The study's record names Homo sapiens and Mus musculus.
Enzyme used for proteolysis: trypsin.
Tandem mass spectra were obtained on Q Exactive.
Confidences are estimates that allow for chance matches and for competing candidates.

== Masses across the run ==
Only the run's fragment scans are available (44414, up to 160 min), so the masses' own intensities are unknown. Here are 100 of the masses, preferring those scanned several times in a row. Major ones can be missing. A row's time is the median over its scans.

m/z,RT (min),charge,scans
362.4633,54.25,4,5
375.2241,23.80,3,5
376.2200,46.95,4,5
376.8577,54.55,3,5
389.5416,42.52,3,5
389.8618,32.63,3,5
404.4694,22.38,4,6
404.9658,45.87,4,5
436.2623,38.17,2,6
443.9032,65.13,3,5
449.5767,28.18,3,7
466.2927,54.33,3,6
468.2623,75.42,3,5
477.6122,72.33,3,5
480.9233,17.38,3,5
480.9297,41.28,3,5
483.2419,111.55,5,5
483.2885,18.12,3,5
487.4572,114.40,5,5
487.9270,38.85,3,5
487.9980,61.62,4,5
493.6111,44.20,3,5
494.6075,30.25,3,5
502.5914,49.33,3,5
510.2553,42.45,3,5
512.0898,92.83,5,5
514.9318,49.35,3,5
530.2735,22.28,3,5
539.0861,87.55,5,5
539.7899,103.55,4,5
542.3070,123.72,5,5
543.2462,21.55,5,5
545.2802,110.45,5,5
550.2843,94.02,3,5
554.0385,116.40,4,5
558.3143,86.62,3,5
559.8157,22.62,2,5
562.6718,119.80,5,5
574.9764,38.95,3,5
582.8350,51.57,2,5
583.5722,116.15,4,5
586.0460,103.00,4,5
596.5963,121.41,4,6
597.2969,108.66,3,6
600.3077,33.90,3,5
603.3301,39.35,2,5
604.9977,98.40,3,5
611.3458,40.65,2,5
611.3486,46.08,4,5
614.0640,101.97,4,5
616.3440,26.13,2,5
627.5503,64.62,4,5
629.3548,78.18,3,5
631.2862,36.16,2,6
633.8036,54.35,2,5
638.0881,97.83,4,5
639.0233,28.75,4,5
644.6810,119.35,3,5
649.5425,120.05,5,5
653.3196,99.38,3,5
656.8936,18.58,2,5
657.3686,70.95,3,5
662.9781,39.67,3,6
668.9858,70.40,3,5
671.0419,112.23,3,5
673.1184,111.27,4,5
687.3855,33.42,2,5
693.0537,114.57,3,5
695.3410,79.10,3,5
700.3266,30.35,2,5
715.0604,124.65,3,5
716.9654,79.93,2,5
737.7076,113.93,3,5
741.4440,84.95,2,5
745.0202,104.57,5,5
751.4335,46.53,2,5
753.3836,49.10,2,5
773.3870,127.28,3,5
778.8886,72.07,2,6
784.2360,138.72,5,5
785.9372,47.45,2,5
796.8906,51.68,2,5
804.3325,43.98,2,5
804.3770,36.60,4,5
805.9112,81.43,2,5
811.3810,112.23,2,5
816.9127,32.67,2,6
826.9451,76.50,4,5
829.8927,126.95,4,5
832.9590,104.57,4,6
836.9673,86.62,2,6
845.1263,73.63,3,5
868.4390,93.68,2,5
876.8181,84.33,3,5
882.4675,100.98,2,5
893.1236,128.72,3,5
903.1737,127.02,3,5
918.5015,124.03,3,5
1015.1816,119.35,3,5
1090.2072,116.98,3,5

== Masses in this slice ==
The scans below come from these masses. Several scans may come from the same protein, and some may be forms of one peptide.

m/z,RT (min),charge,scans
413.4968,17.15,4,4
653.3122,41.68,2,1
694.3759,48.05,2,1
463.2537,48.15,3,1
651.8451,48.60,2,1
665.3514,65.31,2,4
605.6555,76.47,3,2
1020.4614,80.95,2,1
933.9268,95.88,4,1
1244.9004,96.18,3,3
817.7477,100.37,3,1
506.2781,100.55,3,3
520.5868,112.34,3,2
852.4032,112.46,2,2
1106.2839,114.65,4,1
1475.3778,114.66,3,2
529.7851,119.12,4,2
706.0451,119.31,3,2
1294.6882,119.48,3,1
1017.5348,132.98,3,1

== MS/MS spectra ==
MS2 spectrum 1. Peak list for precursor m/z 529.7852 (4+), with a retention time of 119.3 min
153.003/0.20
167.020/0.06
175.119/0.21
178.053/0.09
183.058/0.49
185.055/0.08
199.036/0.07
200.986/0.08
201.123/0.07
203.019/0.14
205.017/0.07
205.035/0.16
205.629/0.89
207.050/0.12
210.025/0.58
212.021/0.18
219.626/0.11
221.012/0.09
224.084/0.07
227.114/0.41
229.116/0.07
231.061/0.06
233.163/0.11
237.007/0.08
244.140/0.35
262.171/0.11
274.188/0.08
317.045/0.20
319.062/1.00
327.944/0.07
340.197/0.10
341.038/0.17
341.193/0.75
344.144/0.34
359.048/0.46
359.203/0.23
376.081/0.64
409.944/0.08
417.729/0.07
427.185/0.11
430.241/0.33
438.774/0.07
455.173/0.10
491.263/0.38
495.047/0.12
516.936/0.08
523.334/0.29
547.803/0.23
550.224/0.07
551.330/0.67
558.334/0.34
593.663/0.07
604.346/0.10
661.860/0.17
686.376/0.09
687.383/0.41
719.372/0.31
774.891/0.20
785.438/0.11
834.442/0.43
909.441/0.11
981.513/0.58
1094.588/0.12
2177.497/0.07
Ions assigned: 175.12 is y1 +R; 359.20 is y3 +PS; 430.24 is y4 +A; 558.33 is y5 +K; 687.38 is y6 +E; 834.44 is y7 +F; 417.73 is y7++; 981.51 is y8 +F; 491.26 is y8++; 1094.59 is y9 +L; 547.80 is y9++; 604.35 is y10++ +L; 661.86 is y11++ +D; 719.37 is y12++ +D; 244.14 is b2 +SR; 341.19 is b3 +P; 219.63 is b4++ +P; 551.33 is b5 +L; 340.20 is b6++ +Q; 909.44 is b8 +DD; 774.89 is y13-NH3++; 227.11 is b2-NH3; 523.33 is a5; 201.12 is int DL-CO; 229.12 is int DL; 231.06 is int DD; 344.14 is int DDL
Best candidate: SRPPLQDDLLFFEKAPSR, 0.99
Source protein: Mitochondrial fission regulator 1 (MTFR1, Q15390)

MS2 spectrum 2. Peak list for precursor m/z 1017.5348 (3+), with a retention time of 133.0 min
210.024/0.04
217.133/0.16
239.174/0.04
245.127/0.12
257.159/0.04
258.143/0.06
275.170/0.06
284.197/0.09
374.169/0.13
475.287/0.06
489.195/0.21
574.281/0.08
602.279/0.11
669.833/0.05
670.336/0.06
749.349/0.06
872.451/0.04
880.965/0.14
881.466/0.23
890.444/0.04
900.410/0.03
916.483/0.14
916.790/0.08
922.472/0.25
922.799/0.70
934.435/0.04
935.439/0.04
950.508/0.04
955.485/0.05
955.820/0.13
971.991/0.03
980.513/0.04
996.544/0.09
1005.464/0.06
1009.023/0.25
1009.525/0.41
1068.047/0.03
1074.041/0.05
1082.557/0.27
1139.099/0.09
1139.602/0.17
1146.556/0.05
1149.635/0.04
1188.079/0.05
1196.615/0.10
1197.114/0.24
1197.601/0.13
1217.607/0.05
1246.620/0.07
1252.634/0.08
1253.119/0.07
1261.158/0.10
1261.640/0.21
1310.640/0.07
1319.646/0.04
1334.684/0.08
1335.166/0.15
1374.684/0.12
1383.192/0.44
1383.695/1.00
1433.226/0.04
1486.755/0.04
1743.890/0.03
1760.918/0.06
Ions assigned: 275.17 is y2 +QK; 475.29 is y4 +TV; 1760.92 is y16; 880.97 is y16++; 916.48 is y17++ +A; 980.51 is y18++ +Q; 1009.02 is y19++ +G; 1082.56 is y20++ +F; 1139.10 is y21++ +L; 1196.62 is y22++ +D; 1334.68 is y24++ +FE; 1383.19 is y25++ +P; 955.49 is y26+++ +V; 284.20 is b3 +ALV; 1217.61 is b11; 257.16 is y2-H2O; 258.14 is y2-NH3; 1743.89 is y16-NH3; 872.45 is y16-NH3++; 971.99 is y18-NH3++; 1074.04 is y20-NH3++; 1252.63 is y23-NH3++; 1374.68 is y25-NH3++; 374.17 is int PFE; 489.20 is int PFED; 602.28 is int PFEDL; 749.35 is int PFEDLF; 881.47 is y16++ 13C; 955.82 is y26+++ 13C; 1009.53 is y19++ 13C; 1139.60 is y21++ 13C; 1197.11 is y22++ 13C; 1383.70 is y25++ 13C
Best candidate: ALVPFEDLFGQAPGGERDKASFLQTVQK via the M+2 peak, 0.90
Source protein: Evolutionarily conserved signaling intermediate in Toll pathway, mitochondrial (ECSIT, Q9BQ95)

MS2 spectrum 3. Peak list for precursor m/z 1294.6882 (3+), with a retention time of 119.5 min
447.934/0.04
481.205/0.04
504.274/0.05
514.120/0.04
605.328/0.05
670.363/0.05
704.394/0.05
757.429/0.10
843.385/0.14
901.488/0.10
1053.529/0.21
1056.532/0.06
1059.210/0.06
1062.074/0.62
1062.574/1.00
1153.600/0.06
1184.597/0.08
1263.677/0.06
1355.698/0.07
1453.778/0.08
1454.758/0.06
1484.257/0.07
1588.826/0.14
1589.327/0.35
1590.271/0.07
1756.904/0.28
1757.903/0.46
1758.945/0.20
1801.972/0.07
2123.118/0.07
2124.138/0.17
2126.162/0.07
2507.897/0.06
Ions assigned: 757.43 is y7; 1056.53 is y10 +SPD; 1355.70 is y13 +GIQ[Deamidated]; 1454.76 is y14 +V; 1801.97 is y17 +PHI; 901.49 is y17++; 2124.14 is y20 +PPQ; 1062.57 is y20++; 1588.83 is y31++; 605.33 is b5; 704.39 is b6 +V; 1756.90 is b17; 670.36 is int PPQPHI; 1589.33 is y31++ 13C; 1757.90 is b17 13C
Best candidate: VTIYQVPLPKDSTGAADPPQPHIVGIQ[Deamidated]SPDQQAALAR via the M+2 peak, 0.30 or VTIYQVPLPKDSTGAADPPQPHIVGIQSPDQQAALAR via the M+3 peak, 0.25
Source protein: Evolutionarily conserved signaling intermediate in Toll pathway, mitochondrial (ECSIT, Q9BQ95), if the peptide is right

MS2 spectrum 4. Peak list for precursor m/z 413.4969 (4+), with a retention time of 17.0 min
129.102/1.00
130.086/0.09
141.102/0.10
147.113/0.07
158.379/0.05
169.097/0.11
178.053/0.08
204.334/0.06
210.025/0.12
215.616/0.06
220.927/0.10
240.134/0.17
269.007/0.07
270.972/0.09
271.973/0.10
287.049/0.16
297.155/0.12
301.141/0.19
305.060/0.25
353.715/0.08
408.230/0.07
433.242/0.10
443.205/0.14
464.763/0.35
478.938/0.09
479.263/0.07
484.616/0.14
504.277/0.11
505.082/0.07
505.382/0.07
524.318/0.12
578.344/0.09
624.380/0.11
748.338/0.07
Ions assigned: 147.11 is y1 +K; 433.24 is y4 +TGQ; 504.28 is y5 +A; 464.76 is y9++; 578.34 is y11++ +KV; 484.62 is y14+++ +PAQ; 624.38 is b6; 129.10 is y1-H2O; 130.09 is y1-NH3; 479.26 is b5-NH3; 240.13 is b5-NH3++; 353.72 is b7-NH3++; 297.16 is int PAQ; 524.32 is int PAQKV
Best candidate: KAPAQKVPAQKATGQK, 0.90
Source protein: Large ribosomal subunit protein eL14 (RPL14, P50914)

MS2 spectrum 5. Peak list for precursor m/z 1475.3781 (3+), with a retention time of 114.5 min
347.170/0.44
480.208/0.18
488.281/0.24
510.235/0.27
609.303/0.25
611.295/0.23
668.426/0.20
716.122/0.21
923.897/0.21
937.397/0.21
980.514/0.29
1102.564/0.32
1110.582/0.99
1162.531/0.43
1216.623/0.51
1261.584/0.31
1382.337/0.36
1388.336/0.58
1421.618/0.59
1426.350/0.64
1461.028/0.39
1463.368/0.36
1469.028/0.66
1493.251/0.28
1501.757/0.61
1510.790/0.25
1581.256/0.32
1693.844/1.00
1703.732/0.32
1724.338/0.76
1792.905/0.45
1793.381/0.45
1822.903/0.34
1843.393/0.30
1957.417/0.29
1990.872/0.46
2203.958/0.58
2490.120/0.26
Ions assigned: 488.28 is y4; 1693.84 is y15; 1110.58 is y20++; 1216.62 is y22++ +PD; 1581.26 is y28++; 347.17 is b3 +AFQ; 510.24 is b4 +Y; 609.30 is b5 +V; 1162.53 is b10; 1261.58 is b11 +V; 1421.62 is b12 +C[Carbamidomethyl]; 1703.73 is b15 +PAN; 1990.87 is b17 +WT; 480.21 is b8-NH3++; 1469.03 is precursor-NH3+++
Best candidate: AFQYVETHGEVC[Carbamidomethyl]PANWTPDSPTIKPSPAASKEYFQKVNQ via the M+2 peak, 0.70 or AFQYVETHGEVC[Carbamidomethyl]PAN[Deamidated]WTPDSPTIKPSPAASKEYFQKVNQ via the M+1 peak, 0.20
Source protein: Thioredoxin-dependent peroxide reductase, mitochondrial (PRDX3, P30048)

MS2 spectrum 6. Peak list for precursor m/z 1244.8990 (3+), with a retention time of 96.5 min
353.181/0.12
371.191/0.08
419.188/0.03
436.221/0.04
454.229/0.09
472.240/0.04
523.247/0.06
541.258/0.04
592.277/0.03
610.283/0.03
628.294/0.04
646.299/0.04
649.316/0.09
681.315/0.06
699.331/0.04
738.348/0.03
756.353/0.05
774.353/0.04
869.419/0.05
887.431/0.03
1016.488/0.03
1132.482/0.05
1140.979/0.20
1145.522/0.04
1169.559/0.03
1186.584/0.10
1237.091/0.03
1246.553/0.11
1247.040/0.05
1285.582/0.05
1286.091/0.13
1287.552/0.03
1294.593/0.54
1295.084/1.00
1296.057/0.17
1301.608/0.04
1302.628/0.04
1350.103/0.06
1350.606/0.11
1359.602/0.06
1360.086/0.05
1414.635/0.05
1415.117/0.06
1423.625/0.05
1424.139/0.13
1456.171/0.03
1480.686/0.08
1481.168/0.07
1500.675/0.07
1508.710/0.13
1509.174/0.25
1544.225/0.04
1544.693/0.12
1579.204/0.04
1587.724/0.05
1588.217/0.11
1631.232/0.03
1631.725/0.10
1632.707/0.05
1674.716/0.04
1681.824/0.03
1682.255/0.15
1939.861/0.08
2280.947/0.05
Ions assigned: 419.19 is y4; 1186.58 is y10; 1301.61 is y11 +D; 1674.72 is y14 +EED; 1939.86 is y16 +HQ; 2280.95 is y19 +PED; 1140.98 is y19++; 1294.59 is y22++ +PPL; 1423.63 is y24++ +EE; 1544.23 is y27++ +AGL; 1587.72 is y28++ +S; 1631.23 is y29++ +S; 371.19 is b3 +ELQ; 472.24 is b4 +T; 646.30 is b6 +SS; 774.35 is b8 +AG; 887.43 is b9 +L; 1016.49 is b10 +E; 1145.52 is b11 +E; 1169.56 is y10-NH3; 1132.48 is y19-NH3++; 1285.58 is y22-H2O++; 1286.09 is y22-NH3++; 1350.10 is y23-H2O++; 1350.61 is y23-NH3++; 1414.64 is y24-H2O++; 1415.12 is y24-NH3++; 1579.20 is y28-NH3++; 353.18 is b3-H2O; 454.23 is b4-H2O; 541.26 is b5-H2O; 628.29 is b6-H2O; 699.33 is b7-H2O; 756.35 is b8-H2O; 869.42 is b9-H2O; 649.32 is int PPLPED; 1295.08 is y22++ 13C; 1424.14 is y24++ 13C; 1588.22 is y28++ 13C; 1631.73 is y29++ 13C
Best candidate: ELQTSSAGLEEPPLPEDHQEEDDNLQRQQQGQS, 0.90
Source protein: Evolutionarily conserved signaling intermediate in Toll pathway, mitochondrial (ECSIT, Q9BQ95)

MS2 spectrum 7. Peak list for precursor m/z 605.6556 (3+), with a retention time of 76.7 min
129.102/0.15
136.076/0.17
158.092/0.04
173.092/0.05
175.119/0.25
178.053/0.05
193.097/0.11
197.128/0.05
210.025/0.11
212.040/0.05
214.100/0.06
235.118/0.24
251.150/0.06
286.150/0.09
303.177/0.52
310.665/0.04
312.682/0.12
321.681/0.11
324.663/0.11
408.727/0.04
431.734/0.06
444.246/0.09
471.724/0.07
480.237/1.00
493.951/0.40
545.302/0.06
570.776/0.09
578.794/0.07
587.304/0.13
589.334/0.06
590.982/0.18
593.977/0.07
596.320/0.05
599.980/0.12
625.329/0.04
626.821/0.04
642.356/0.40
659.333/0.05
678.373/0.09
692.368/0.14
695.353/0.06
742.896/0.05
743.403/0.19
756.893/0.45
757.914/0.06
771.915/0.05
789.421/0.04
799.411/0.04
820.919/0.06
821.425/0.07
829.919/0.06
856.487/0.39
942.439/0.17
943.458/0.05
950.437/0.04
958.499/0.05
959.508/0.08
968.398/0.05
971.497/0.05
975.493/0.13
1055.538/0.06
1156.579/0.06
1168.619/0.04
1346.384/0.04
Ions assigned: 175.12 is y1 +R; 303.18 is y2 +Q; 545.30 is y4 +LE; 642.36 is y5 +P; 321.68 is y5++; 743.40 is y6 +T; 856.49 is y7 +I; 493.95 is y12+++; 324.66 is b5++; 480.24 is b8++ +PVD; 587.30 is b10++ +IT; 692.37 is b12++ +PL; 756.89 is b13++ +E; 820.92 is b14++ +Q; 158.09 is y1-NH3; 286.15 is y2-NH3; 625.33 is y5-NH3; 789.42 is y13-NH3++; 942.44 is b8-NH3; 471.72 is b8-NH3++; 1156.58 is b10-NH3; 578.79 is b10-NH3++; 626.82 is b11-H2O++; 193.10 is a2; 599.98 is precursor-NH3+++; 197.13 is int PV; 136.08 is Y immonium; 821.43 is b14++ 13C
Best candidate: GYDRRPVDITPLEQR, 0.99
Source protein: Coiled-coil domain-containing protein 90B, mitochondrial (CCDC90B, Q9GZT6)

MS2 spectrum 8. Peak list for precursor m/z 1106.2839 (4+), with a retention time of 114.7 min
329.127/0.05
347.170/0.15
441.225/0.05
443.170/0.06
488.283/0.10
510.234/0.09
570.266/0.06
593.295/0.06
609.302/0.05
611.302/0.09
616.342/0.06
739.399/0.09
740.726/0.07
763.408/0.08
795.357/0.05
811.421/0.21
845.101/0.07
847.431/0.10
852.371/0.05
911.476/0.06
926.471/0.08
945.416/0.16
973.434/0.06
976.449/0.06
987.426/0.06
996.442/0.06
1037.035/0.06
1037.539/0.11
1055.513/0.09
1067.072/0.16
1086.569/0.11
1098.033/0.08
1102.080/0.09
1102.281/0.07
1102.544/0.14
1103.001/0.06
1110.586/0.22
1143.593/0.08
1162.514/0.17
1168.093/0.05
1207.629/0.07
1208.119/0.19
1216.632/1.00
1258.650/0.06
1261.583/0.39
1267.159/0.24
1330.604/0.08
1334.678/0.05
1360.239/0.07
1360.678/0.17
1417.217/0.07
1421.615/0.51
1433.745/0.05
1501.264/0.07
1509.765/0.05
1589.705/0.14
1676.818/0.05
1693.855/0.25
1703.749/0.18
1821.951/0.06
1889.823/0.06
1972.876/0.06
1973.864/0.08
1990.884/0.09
Ions assigned: 488.28 is y4; 616.34 is y5 +Q; 763.41 is y6 +F; 926.47 is y7 +Y; 1055.51 is y8 +E; 1509.77 is y13; 1693.86 is y15 +PS; 847.43 is y15++; 1821.95 is y16 +K; 911.48 is y16++; 1067.07 is y19++ +PTI; 1110.59 is y20++ +S; 740.73 is y20+++; 1168.09 is y21++ +D; 1216.63 is y22++ +P; 811.42 is y22+++; 1267.16 is y23++ +T; 845.10 is y23+++; 1417.22 is y25++ +NW; 1501.26 is y27++ +PA; 347.17 is b3 +AFQ; 510.23 is b4 +Y; 609.30 is b5 +V; 976.45 is b8 +ETH; 1162.51 is b10 +GE; 1261.58 is b11 +V; 1421.62 is b12 +C[Carbamidomethyl]; 1589.71 is b14 +PA; 795.36 is b14++; 1703.75 is b15 +N; 852.37 is b15++; 1889.82 is b16 +W; 945.42 is b16++; 1990.88 is b17 +T; 1676.82 is y15-NH3; 1102.08 is y20-NH3++; 1207.63 is y22-H2O++; 1208.12 is y22-NH3++; 1258.65 is y23-NH3++; 1972.88 is b17-H2O; 1973.86 is b17-NH3; 987.43 is b17-NH3++; 329.13 is int C[Carbamidomethyl]PA; 443.17 is int C[Carbamidomethyl]PAN; 570.27 is int PANWT; 611.30 is int PDSPTI
Best candidate: AFQYVETHGEVC[Carbamidomethyl]PANWTPDSPTIKPSPAASKEYFQKVNQ, 0.99
Source protein: Thioredoxin-dependent peroxide reductase, mitochondrial (PRDX3, P30048)

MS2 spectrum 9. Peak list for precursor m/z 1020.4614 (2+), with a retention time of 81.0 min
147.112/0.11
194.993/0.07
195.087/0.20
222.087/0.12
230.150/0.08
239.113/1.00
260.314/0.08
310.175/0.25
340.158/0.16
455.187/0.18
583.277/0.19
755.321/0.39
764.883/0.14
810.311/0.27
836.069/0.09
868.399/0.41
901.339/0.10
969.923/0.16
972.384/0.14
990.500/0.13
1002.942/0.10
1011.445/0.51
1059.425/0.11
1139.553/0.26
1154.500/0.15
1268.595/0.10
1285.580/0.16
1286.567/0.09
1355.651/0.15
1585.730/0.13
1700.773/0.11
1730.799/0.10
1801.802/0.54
Ions assigned: 147.11 is y1 +K; 310.18 is y2 +Y; 583.28 is y5 +SGE; 755.32 is y7 +GD; 868.40 is y8 +L; 1139.55 is y11 +ASI; 1268.60 is y12 +E; 1355.65 is y13 +S; 1585.73 is y15 +TE; 1700.77 is y16 +D; 1801.80 is y17 +T; 969.92 is y18++ +H; 239.11 is b2 +TH; 340.16 is b3 +T; 455.19 is b4 +D; 901.34 is b8; 972.38 is b9 +A; 1059.43 is b10 +S; 1285.58 is b12 +IL; 1154.50 is b11-H2O; 1011.45 is precursor-H2O++
Best candidate: THTDTESEASILGDSGEYK, 0.90
Source protein: Peptidyl-tRNA hydrolase 2, mitochondrial (PTRH2, Q9Y3E5)

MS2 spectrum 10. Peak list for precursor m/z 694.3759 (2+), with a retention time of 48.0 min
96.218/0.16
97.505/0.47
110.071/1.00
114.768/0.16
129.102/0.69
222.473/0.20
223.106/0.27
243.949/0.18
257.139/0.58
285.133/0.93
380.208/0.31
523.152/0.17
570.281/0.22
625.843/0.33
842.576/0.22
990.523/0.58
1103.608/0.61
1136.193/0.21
Ions assigned: 990.52 is y9; 1103.61 is y10 +L; 625.84 is y11++ +F; 285.13 is b2 +HF; 380.21 is b3-H2O; 257.14 is a2; 110.07 is H immonium
Best candidate: HFLSGSKQQLSR, 0.90
Source protein: DNA polymerase subunit gamma-2 (POLG2, Q9UHN1)

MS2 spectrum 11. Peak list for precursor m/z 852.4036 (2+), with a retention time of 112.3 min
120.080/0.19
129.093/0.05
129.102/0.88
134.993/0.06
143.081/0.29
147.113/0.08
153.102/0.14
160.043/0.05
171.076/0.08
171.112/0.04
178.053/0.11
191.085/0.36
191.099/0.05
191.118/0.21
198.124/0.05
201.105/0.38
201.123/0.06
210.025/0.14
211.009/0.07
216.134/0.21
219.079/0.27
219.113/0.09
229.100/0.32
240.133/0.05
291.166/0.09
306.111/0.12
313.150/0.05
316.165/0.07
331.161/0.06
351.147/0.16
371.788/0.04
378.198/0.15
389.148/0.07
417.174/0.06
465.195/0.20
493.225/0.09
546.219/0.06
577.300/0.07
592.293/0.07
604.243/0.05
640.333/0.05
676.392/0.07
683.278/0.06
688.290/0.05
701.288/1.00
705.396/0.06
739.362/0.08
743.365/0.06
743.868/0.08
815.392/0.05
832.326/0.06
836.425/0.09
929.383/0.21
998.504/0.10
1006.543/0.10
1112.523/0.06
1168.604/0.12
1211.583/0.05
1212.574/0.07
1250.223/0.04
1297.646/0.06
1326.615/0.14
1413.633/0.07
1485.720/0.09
Ions assigned: 291.17 is y3 +KSG; 378.20 is y4 +S; 493.23 is y5 +D; 592.29 is y6 +V; 739.36 is y7 +F; 998.50 is y9 +MK; 1168.60 is y11 +GL; 1297.65 is y12 +E; 1485.72 is y14 +ST; 743.37 is y14++; 219.08 is b2 +SM; 306.11 is b3 +S; 1112.52 is b10; 1211.58 is b11 +V; 1326.62 is b12 +D; 1413.63 is b13 +S; 389.15 is b4-H2O; 688.29 is b7-H2O; 191.09 is a2; 313.15 is int DSK-H2O; 331.16 is int DSK; 120.08 is F immonium; 743.87 is y14++ 13C
Best candidate: SMSTEGLMKFVDSKSG, 0.99
Source protein: Citrate synthase, mitochondrial (CS, O75390)

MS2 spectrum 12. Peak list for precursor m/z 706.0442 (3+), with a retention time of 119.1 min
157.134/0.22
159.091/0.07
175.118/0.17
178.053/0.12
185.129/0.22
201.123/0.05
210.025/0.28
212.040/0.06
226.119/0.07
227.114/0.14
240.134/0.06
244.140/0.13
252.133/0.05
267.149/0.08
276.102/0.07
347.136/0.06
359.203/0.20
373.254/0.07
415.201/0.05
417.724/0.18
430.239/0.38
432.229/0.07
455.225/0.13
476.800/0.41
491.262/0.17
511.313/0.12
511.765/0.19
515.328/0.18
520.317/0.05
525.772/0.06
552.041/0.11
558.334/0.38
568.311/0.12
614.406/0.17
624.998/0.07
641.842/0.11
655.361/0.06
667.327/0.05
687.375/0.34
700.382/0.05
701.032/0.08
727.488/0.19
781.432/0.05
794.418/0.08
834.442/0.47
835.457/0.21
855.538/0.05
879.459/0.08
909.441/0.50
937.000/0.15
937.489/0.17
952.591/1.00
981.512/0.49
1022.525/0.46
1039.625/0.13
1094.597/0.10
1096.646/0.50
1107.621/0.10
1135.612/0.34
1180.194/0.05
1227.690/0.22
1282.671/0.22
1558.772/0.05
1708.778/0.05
Same neutral mass as scan 1, at another charge and at about the same time. The peaks in common include scan 1's y4, y5, y6, y7, y7++, y8, y8++ and y9.
Ions assigned: 175.12 is y1 +R; 359.20 is y3 +PS; 430.24 is y4 +A; 558.33 is y5 +K; 687.38 is y6 +E; 834.44 is y7 +F; 417.72 is y7++; 981.51 is y8 +F; 491.26 is y8++; 1094.60 is y9 +L; 937.00 is y16++; 625.00 is y16+++; 244.14 is b2 +SR; 794.42 is b7; 909.44 is b8 +D; 455.23 is b8++; 1022.53 is b9 +L; 511.77 is b9++; 1135.61 is b10 +L; 568.31 is b10++; 1282.67 is b11 +F; 641.84 is b11++; 1558.77 is b13 +FE; 879.46 is b15++ +KA; 227.11 is b2-NH3
Best candidate: SRPPLQDDLLFFEKAPSR, 0.99
Source protein: Mitochondrial fission regulator 1 (MTFR1, Q15390)

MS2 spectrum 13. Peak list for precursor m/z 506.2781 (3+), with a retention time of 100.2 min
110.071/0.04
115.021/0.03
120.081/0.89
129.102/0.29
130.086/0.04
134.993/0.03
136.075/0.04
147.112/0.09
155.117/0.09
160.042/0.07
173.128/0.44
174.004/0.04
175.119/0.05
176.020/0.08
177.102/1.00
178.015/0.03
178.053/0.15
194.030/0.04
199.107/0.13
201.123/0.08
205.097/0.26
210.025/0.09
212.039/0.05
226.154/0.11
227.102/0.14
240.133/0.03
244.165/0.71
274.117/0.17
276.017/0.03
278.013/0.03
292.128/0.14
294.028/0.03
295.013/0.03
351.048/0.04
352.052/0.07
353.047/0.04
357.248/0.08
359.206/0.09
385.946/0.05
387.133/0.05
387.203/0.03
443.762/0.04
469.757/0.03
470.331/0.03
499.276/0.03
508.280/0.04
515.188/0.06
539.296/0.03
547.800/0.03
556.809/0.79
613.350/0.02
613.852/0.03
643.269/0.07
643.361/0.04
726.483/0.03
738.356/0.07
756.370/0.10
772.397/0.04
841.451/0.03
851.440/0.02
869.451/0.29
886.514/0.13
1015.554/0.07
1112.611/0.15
Ions assigned: 147.11 is y1 +K; 244.17 is y2 +P; 357.25 is y3 +L; 470.33 is y4 +L; 726.48 is y6 +QK; 886.51 is y7 +C[Carbamidomethyl]; 443.76 is y7++; 1015.55 is y8 +E; 508.28 is y8++; 1112.61 is y9 +P; 556.81 is y9++; 613.35 is y10++ +I; 205.10 is b2 +GF; 292.13 is b3 +S; 129.10 is y1-H2O; 130.09 is y1-NH3; 226.15 is y2-H2O; 499.28 is y8-H2O++; 547.80 is y9-H2O++; 274.12 is b3-H2O; 387.20 is b4-H2O; 177.10 is a2; 173.13 is int SI-CO; 199.11 is int PE-CO; 201.12 is int SI; 227.10 is int PE; 387.13 is int PEC[Carbamidomethyl]; 515.19 is int PEC[Carbamidomethyl]Q; 756.37 is int PEC[Carbamidomethyl]QKL; 120.08 is F immonium; 613.85 is y10++ 13C
Best candidate: GFSIPEC[Carbamidomethyl]QKLLPK, 0.99
Source protein: Citrate synthase, mitochondrial (CS, O75390)

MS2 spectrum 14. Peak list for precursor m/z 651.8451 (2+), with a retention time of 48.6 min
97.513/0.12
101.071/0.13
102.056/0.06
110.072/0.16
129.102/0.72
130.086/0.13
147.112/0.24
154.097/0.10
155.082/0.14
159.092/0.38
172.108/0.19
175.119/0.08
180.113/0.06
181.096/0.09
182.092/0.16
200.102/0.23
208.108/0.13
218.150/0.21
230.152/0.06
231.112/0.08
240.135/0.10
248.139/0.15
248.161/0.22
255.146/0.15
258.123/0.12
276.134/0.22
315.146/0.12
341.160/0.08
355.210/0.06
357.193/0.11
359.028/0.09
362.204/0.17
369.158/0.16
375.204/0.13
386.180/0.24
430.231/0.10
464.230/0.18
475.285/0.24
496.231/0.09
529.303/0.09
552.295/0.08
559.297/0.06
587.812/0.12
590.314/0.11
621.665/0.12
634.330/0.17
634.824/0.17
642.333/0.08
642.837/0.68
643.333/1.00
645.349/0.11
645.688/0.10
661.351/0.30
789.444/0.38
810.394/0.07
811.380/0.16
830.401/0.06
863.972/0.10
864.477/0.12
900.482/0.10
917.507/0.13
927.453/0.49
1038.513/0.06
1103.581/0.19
Ions assigned: 147.11 is y1 +K; 248.16 is y2 +T; 362.20 is y3 +N; 475.29 is y4 +I; 590.31 is y5 +D; 661.35 is y6 +A; 789.44 is y7 +K; 917.51 is y8 +Q; 1103.58 is y9 +W; 552.30 is y9++; 587.81 is y10++ +A; 200.10 is b2 +QA; 386.18 is b3 +W; 642.33 is b5 +QK; 357.19 is b6++ +A; 129.10 is y1-H2O; 130.09 is y1-NH3; 230.15 is y2-H2O; 900.48 is y8-NH3; 182.09 is b2-H2O; 369.16 is b3-NH3; 496.23 is b4-H2O; 810.39 is b7-H2O; 811.38 is b7-NH3; 101.07 is a1; 172.11 is a2; 642.84 is precursor-H2O++; 643.33 is precursor-NH3++; 258.12 is int AW; 315.15 is int WQ; 159.09 is W immonium
Best candidate: QAWQKADINTK, 0.99
Source protein: Large ribosomal subunit protein eL14 (RPL14, P50914)

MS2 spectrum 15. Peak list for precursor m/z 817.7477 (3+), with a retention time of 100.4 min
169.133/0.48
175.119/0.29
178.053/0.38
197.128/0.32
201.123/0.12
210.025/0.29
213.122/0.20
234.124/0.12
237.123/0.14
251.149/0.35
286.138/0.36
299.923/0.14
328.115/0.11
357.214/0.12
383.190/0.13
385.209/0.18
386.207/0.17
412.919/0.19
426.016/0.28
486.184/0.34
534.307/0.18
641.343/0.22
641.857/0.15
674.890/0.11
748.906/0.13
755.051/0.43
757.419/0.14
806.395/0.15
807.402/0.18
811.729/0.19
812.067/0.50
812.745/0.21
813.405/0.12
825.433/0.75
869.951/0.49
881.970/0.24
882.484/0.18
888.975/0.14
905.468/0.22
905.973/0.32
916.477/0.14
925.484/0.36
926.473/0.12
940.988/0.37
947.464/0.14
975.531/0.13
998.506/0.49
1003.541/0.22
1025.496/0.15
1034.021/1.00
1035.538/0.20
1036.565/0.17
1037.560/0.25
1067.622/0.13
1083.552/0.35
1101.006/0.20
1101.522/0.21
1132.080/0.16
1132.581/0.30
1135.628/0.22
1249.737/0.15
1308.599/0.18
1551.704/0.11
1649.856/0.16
Ions assigned: 175.12 is y1 +R; 534.31 is y8++; 869.95 is y14++; 905.47 is y15++ +A; 940.99 is y16++ +A; 998.51 is y17++ +D; 1034.02 is y18++ +A; 1083.55 is y19++ +V; 1132.08 is y20++ +P; 755.05 is y20+++; 286.14 is b3 +TSP; 385.21 is b4 +V; 1025.50 is y18-NH3++; 357.21 is a4; 812.07 is precursor-NH3+++; 383.19 is int PVAD; 905.97 is y15++ 13C; 1132.58 is y20++ 13C
Best candidate: TSPVADAAGWVDVDKETLQHRR, 0.90
Source protein: Sulfide:quinone oxidoreductase, mitochondrial (SQOR, Q9Y6N5)

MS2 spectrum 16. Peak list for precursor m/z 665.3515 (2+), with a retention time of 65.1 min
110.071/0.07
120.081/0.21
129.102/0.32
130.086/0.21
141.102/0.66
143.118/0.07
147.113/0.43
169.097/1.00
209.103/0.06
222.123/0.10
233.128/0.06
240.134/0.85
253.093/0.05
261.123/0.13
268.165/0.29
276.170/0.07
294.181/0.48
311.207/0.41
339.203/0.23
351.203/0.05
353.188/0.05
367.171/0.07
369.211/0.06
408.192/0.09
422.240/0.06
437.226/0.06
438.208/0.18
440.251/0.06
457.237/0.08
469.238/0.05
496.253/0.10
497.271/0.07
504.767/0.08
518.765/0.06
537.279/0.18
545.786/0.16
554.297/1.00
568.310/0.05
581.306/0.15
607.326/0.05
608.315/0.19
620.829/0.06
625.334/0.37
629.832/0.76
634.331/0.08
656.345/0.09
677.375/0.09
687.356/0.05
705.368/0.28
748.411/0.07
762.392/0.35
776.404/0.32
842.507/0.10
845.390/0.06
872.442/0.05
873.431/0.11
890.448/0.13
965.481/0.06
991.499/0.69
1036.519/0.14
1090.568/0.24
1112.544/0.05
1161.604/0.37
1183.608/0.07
Ions assigned: 147.11 is y1 +K; 294.18 is y2 +F; 554.30 is y4 +PY; 625.33 is y5 +A; 762.39 is y6 +H; 890.45 is y7 +Q; 991.50 is y8 +T; 496.25 is y8++; 1090.57 is y9 +V; 545.79 is y9++; 1161.60 is y10 +A; 581.31 is y10++; 629.83 is y11++ +P; 169.10 is b2 +AP; 240.13 is b3 +A; 339.20 is b4 +V; 440.25 is b5 +T; 568.31 is b6 +Q; 705.37 is b7 +H; 353.19 is b7++; 776.40 is b8 +A; 1036.52 is b10 +PY; 518.77 is b10++; 129.10 is y1-H2O; 130.09 is y1-NH3; 276.17 is y2-H2O; 873.43 is y7-NH3; 620.83 is y11-H2O++; 222.12 is b3-H2O; 422.24 is b5-H2O; 687.36 is b7-H2O; 141.10 is a2; 311.21 is a4; 677.38 is a7; 748.41 is a8; 656.35 is precursor-H2O++; 209.10 is int HA; 233.13 is int PY-CO; 261.12 is int PY; 268.17 is int PAV; 367.17 is int TQH; 369.21 is int PAVT; 408.19 is int PYF; 438.21 is int TQHA; 497.27 is int PAVTQ; 634.33 is int PAVTQH; 110.07 is H immonium; 120.08 is F immonium
Best candidate: APAVTQHAPYFK, 0.99
Source protein: Thioredoxin-dependent peroxide reductase, mitochondrial (PRDX3, P30048)

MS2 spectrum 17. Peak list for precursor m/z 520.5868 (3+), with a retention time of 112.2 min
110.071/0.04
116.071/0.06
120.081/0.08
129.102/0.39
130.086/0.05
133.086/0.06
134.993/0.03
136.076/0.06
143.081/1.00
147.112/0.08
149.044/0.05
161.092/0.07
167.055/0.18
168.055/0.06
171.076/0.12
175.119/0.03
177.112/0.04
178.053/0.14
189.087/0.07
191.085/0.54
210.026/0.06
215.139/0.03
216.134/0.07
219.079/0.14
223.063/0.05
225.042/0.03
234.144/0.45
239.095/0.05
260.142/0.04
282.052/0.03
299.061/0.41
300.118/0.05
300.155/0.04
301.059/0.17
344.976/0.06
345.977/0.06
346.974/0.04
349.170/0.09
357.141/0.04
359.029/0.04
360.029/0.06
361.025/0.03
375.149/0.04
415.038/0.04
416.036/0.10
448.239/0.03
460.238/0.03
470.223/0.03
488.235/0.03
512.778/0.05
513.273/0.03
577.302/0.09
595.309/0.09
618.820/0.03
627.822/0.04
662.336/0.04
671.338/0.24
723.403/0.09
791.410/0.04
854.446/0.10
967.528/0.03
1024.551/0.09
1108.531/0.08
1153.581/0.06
Against scan 11, the neutral mass is about 144.05 Da lighter. Recurring here: scan 11's b2. Shifted by that mass: that scan's y3 to 147.11 (y1 here), y4 to 234.14 (y2 here), y5 to 349.17 (y3 here), y6 to 448.24 (y4 here), y7 to 595.31 (y5 here).
Ions assigned: 147.11 is y1 +K; 234.14 is y2 +S; 349.17 is y3 +D; 448.24 is y4 +V; 595.31 is y5 +F; 723.40 is y6 +K; 854.45 is y7 +M; 967.53 is y8 +L; 1024.55 is y9 +G; 512.78 is y9++; 1153.58 is y10 +E; 577.30 is y10++; 627.82 is y11++ +T; 671.34 is y12++ +S; 219.08 is b2 +SM; 129.10 is y1-H2O; 130.09 is y1-NH3; 216.13 is y2-H2O; 618.82 is y11-H2O++; 662.34 is y12-H2O++; 191.09 is a2; 300.16 is int EGL; 375.15 is int STEG; 120.08 is F immonium
Best candidate: SMSTEGLMKFVDSK, 0.99
Source protein: Citrate synthase, mitochondrial (CS, O75390)

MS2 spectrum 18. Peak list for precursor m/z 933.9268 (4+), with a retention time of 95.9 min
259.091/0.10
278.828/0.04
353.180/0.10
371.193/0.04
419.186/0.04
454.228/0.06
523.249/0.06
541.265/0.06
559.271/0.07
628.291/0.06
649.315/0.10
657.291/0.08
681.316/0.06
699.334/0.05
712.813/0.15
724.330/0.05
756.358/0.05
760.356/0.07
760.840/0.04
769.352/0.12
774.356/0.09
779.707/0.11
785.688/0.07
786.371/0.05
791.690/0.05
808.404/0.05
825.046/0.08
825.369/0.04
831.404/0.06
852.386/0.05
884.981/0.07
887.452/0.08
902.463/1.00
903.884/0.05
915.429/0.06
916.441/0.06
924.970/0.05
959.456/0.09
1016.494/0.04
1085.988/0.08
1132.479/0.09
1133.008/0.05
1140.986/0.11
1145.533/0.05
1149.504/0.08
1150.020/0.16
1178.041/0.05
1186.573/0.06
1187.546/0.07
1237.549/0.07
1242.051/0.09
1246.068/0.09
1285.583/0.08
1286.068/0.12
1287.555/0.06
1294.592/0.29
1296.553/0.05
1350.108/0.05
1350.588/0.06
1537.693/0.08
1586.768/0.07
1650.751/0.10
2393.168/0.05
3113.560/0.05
The same neutral mass as scan 6, at another charge. The peaks in common include that scan's b3, b8, b10, b11, y4, y10, y19++ and y22++.
Ions assigned: 419.19 is y4; 831.40 is y7 +RQQ; 959.46 is y8 +Q; 1186.57 is y10 +NL; 1140.99 is y19++; 1246.07 is y21++ +PL; 1294.59 is y22++ +P; 371.19 is b3 +ELQ; 559.27 is b5 +TS; 774.36 is b8 +SAG; 887.45 is b9 +L; 1016.49 is b10 +E; 1145.53 is b11 +E; 657.29 is y6-H2O; 1132.48 is y19-NH3++; 1237.55 is y21-NH3++; 1285.58 is y22-H2O++; 1286.07 is y22-NH3++; 1350.11 is y23-H2O++; 1350.59 is y23-NH3++; 353.18 is b3-H2O; 454.23 is b4-H2O; 541.27 is b5-H2O; 628.29 is b6-H2O; 699.33 is b7-H2O; 756.36 is b8-H2O; 1085.99 is b20-NH3++; 1150.02 is b21-H2O++; 259.09 is int EE; 649.32 is int PPLPED
Best candidate: ELQTSSAGLEEPPLPEDHQEEDDNLQRQQQGQS, 0.90
Source protein: Evolutionarily conserved signaling intermediate in Toll pathway, mitochondrial (ECSIT, Q9BQ95)

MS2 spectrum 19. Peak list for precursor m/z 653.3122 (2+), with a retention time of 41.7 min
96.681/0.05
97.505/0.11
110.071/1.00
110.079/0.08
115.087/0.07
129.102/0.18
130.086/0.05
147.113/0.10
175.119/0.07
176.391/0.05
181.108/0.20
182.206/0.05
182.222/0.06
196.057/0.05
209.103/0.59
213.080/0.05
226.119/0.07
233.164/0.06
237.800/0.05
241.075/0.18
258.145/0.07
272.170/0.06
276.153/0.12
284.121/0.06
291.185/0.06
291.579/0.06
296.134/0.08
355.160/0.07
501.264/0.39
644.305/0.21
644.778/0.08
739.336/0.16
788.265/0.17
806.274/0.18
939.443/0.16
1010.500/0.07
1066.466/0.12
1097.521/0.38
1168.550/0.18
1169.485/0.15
Ions assigned: 175.12 is y1 +R; 739.34 is y7; 939.44 is y9 +SI; 1010.50 is y10 +A; 1097.52 is y11 +S; 1168.55 is y12 +A; 209.10 is b2 +HA; 296.13 is b3 +S; 181.11 is a2; 644.31 is precursor-H2O++; 258.15 is int SIG; 110.07 is H immonium
Best candidate: HASASIGGSEAYR, 0.99
Source protein: Peptide chain release factor 1-like, mitochondrial (MTRF1L, Q9UGC7)

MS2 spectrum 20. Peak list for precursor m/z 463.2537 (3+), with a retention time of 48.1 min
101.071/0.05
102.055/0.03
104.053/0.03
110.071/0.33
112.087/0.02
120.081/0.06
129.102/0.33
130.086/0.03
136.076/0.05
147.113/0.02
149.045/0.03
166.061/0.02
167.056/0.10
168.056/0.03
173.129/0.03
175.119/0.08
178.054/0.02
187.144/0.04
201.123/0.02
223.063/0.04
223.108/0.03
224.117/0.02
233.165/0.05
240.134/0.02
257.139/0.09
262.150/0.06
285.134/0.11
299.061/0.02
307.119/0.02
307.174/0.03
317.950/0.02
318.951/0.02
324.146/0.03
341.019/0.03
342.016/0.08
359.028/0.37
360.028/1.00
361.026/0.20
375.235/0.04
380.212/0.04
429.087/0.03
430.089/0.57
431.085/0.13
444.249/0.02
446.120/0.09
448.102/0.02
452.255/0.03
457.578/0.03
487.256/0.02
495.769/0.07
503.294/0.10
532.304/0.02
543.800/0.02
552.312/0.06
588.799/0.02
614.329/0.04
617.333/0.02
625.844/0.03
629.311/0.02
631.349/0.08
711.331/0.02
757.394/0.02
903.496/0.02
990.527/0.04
Same neutral mass as scan 10, in a different charge state and at about the same time. Shared peaks include that scan's b2, y9 and y11++.
Ions assigned: 175.12 is y1 +R; 262.15 is y2 +S; 375.24 is y3 +L; 503.29 is y4 +Q; 631.35 is y5 +Q; 903.50 is y8 +GSK; 452.26 is y8++; 990.53 is y9 +S; 495.77 is y9++; 552.31 is y10++ +L; 625.84 is y11++ +F; 285.13 is b2 +HF; 629.31 is b6; 757.39 is b7 +K; 614.33 is y5-NH3; 307.17 is y5-H2O++; 487.26 is y9-NH3++; 543.80 is y10-NH3++; 617.33 is y11-NH3++; 380.21 is b3-H2O; 257.14 is a2; 457.58 is precursor-NH3+++; 101.07 is Q immonium; 110.07 is H immonium; 112.09 is R-NH3 immonium; 120.08 is F immonium
Best candidate: HFLSGSKQQLSR, 0.99
Source protein: DNA polymerase subunit gamma-2 (POLG2, Q9UHN1)

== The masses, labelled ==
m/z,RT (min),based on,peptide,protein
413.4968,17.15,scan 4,KAPAQKVPAQKATGQK,RPL14
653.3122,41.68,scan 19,HASASIGGSEAYR,MTRF1L
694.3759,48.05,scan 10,HFLSGSKQQLSR,POLG2
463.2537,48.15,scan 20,HFLSGSKQQLSR,POLG2
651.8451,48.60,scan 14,QAWQKADINTK,RPL14
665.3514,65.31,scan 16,APAVTQHAPYFK,PRDX3
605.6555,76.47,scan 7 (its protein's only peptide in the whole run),GYDRRPVDITPLEQR,CCDC90B (rests on one peptide)
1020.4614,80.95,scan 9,THTDTESEASILGDSGEYK,PTRH2
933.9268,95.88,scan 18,ELQTSSAGLEEPPLPEDHQEEDDNLQRQQQGQS,ECSIT
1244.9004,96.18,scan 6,ELQTSSAGLEEPPLPEDHQEEDDNLQRQQQGQS,ECSIT
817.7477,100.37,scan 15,TSPVADAAGWVDVDKETLQHRR,SQOR
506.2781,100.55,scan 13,GFSIPEC[Carbamidomethyl]QKLLPK,CS
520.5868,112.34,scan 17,SMSTEGLMKFVDSK,CS
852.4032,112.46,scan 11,SMSTEGLMKFVDSKSG,CS
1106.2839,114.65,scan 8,AFQYVETHGEVC[Carbamidomethyl]PANWTPDSPTIKPSPAASKEYFQKVNQ,PRDX3
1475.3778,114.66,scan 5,AFQYVETHGEVC[Carbamidomethyl]PANWTPDSPTIKPSPAASKEYFQKVNQ via the M+2 peak (uncertain),PRDX3
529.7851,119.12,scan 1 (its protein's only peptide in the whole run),SRPPLQDDLLFFEKAPSR,MTFR1 (rests on one peptide)
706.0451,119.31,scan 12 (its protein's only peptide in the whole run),SRPPLQDDLLFFEKAPSR,MTFR1 (rests on one peptide)
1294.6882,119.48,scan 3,VTIYQVPLPKDSTGAADPPQPHIVGIQ[Deamidated]SPDQQAALAR via the M+2 peak (only a guess),"ECSIT, if the peptide is right"
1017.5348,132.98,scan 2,ALVPFEDLFGQAPGGERDKASFLQTVQK via the M+2 peak,ECSIT

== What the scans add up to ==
- Scans 2, 6 and 18: 2 peptides of Evolutionarily conserved signaling intermediate in Toll pathway, mitochondrial (ECSIT, Q9BQ95). These scans cover residues 68-95 and 399-431 of its 431 residues. Scan 3 may belong here too.
- Scans 4 and 14: 2 peptides of Large ribosomal subunit protein eL14 (RPL14, P50914). These scans cover residues 75-85 and 172-187 of its 215 residues.
- Scans 5, 8 and 16: 2 peptides of Thioredoxin-dependent peroxide reductase, mitochondrial (PRDX3, P30048). These scans cover residues 62-73 and 218-256 of its 256 residues.
- Scans 11, 13 and 17: 3 peptides of Citrate synthase, mitochondrial (CS, O75390). These scans cover residues 95-107 and 451-466 of its 466 residues.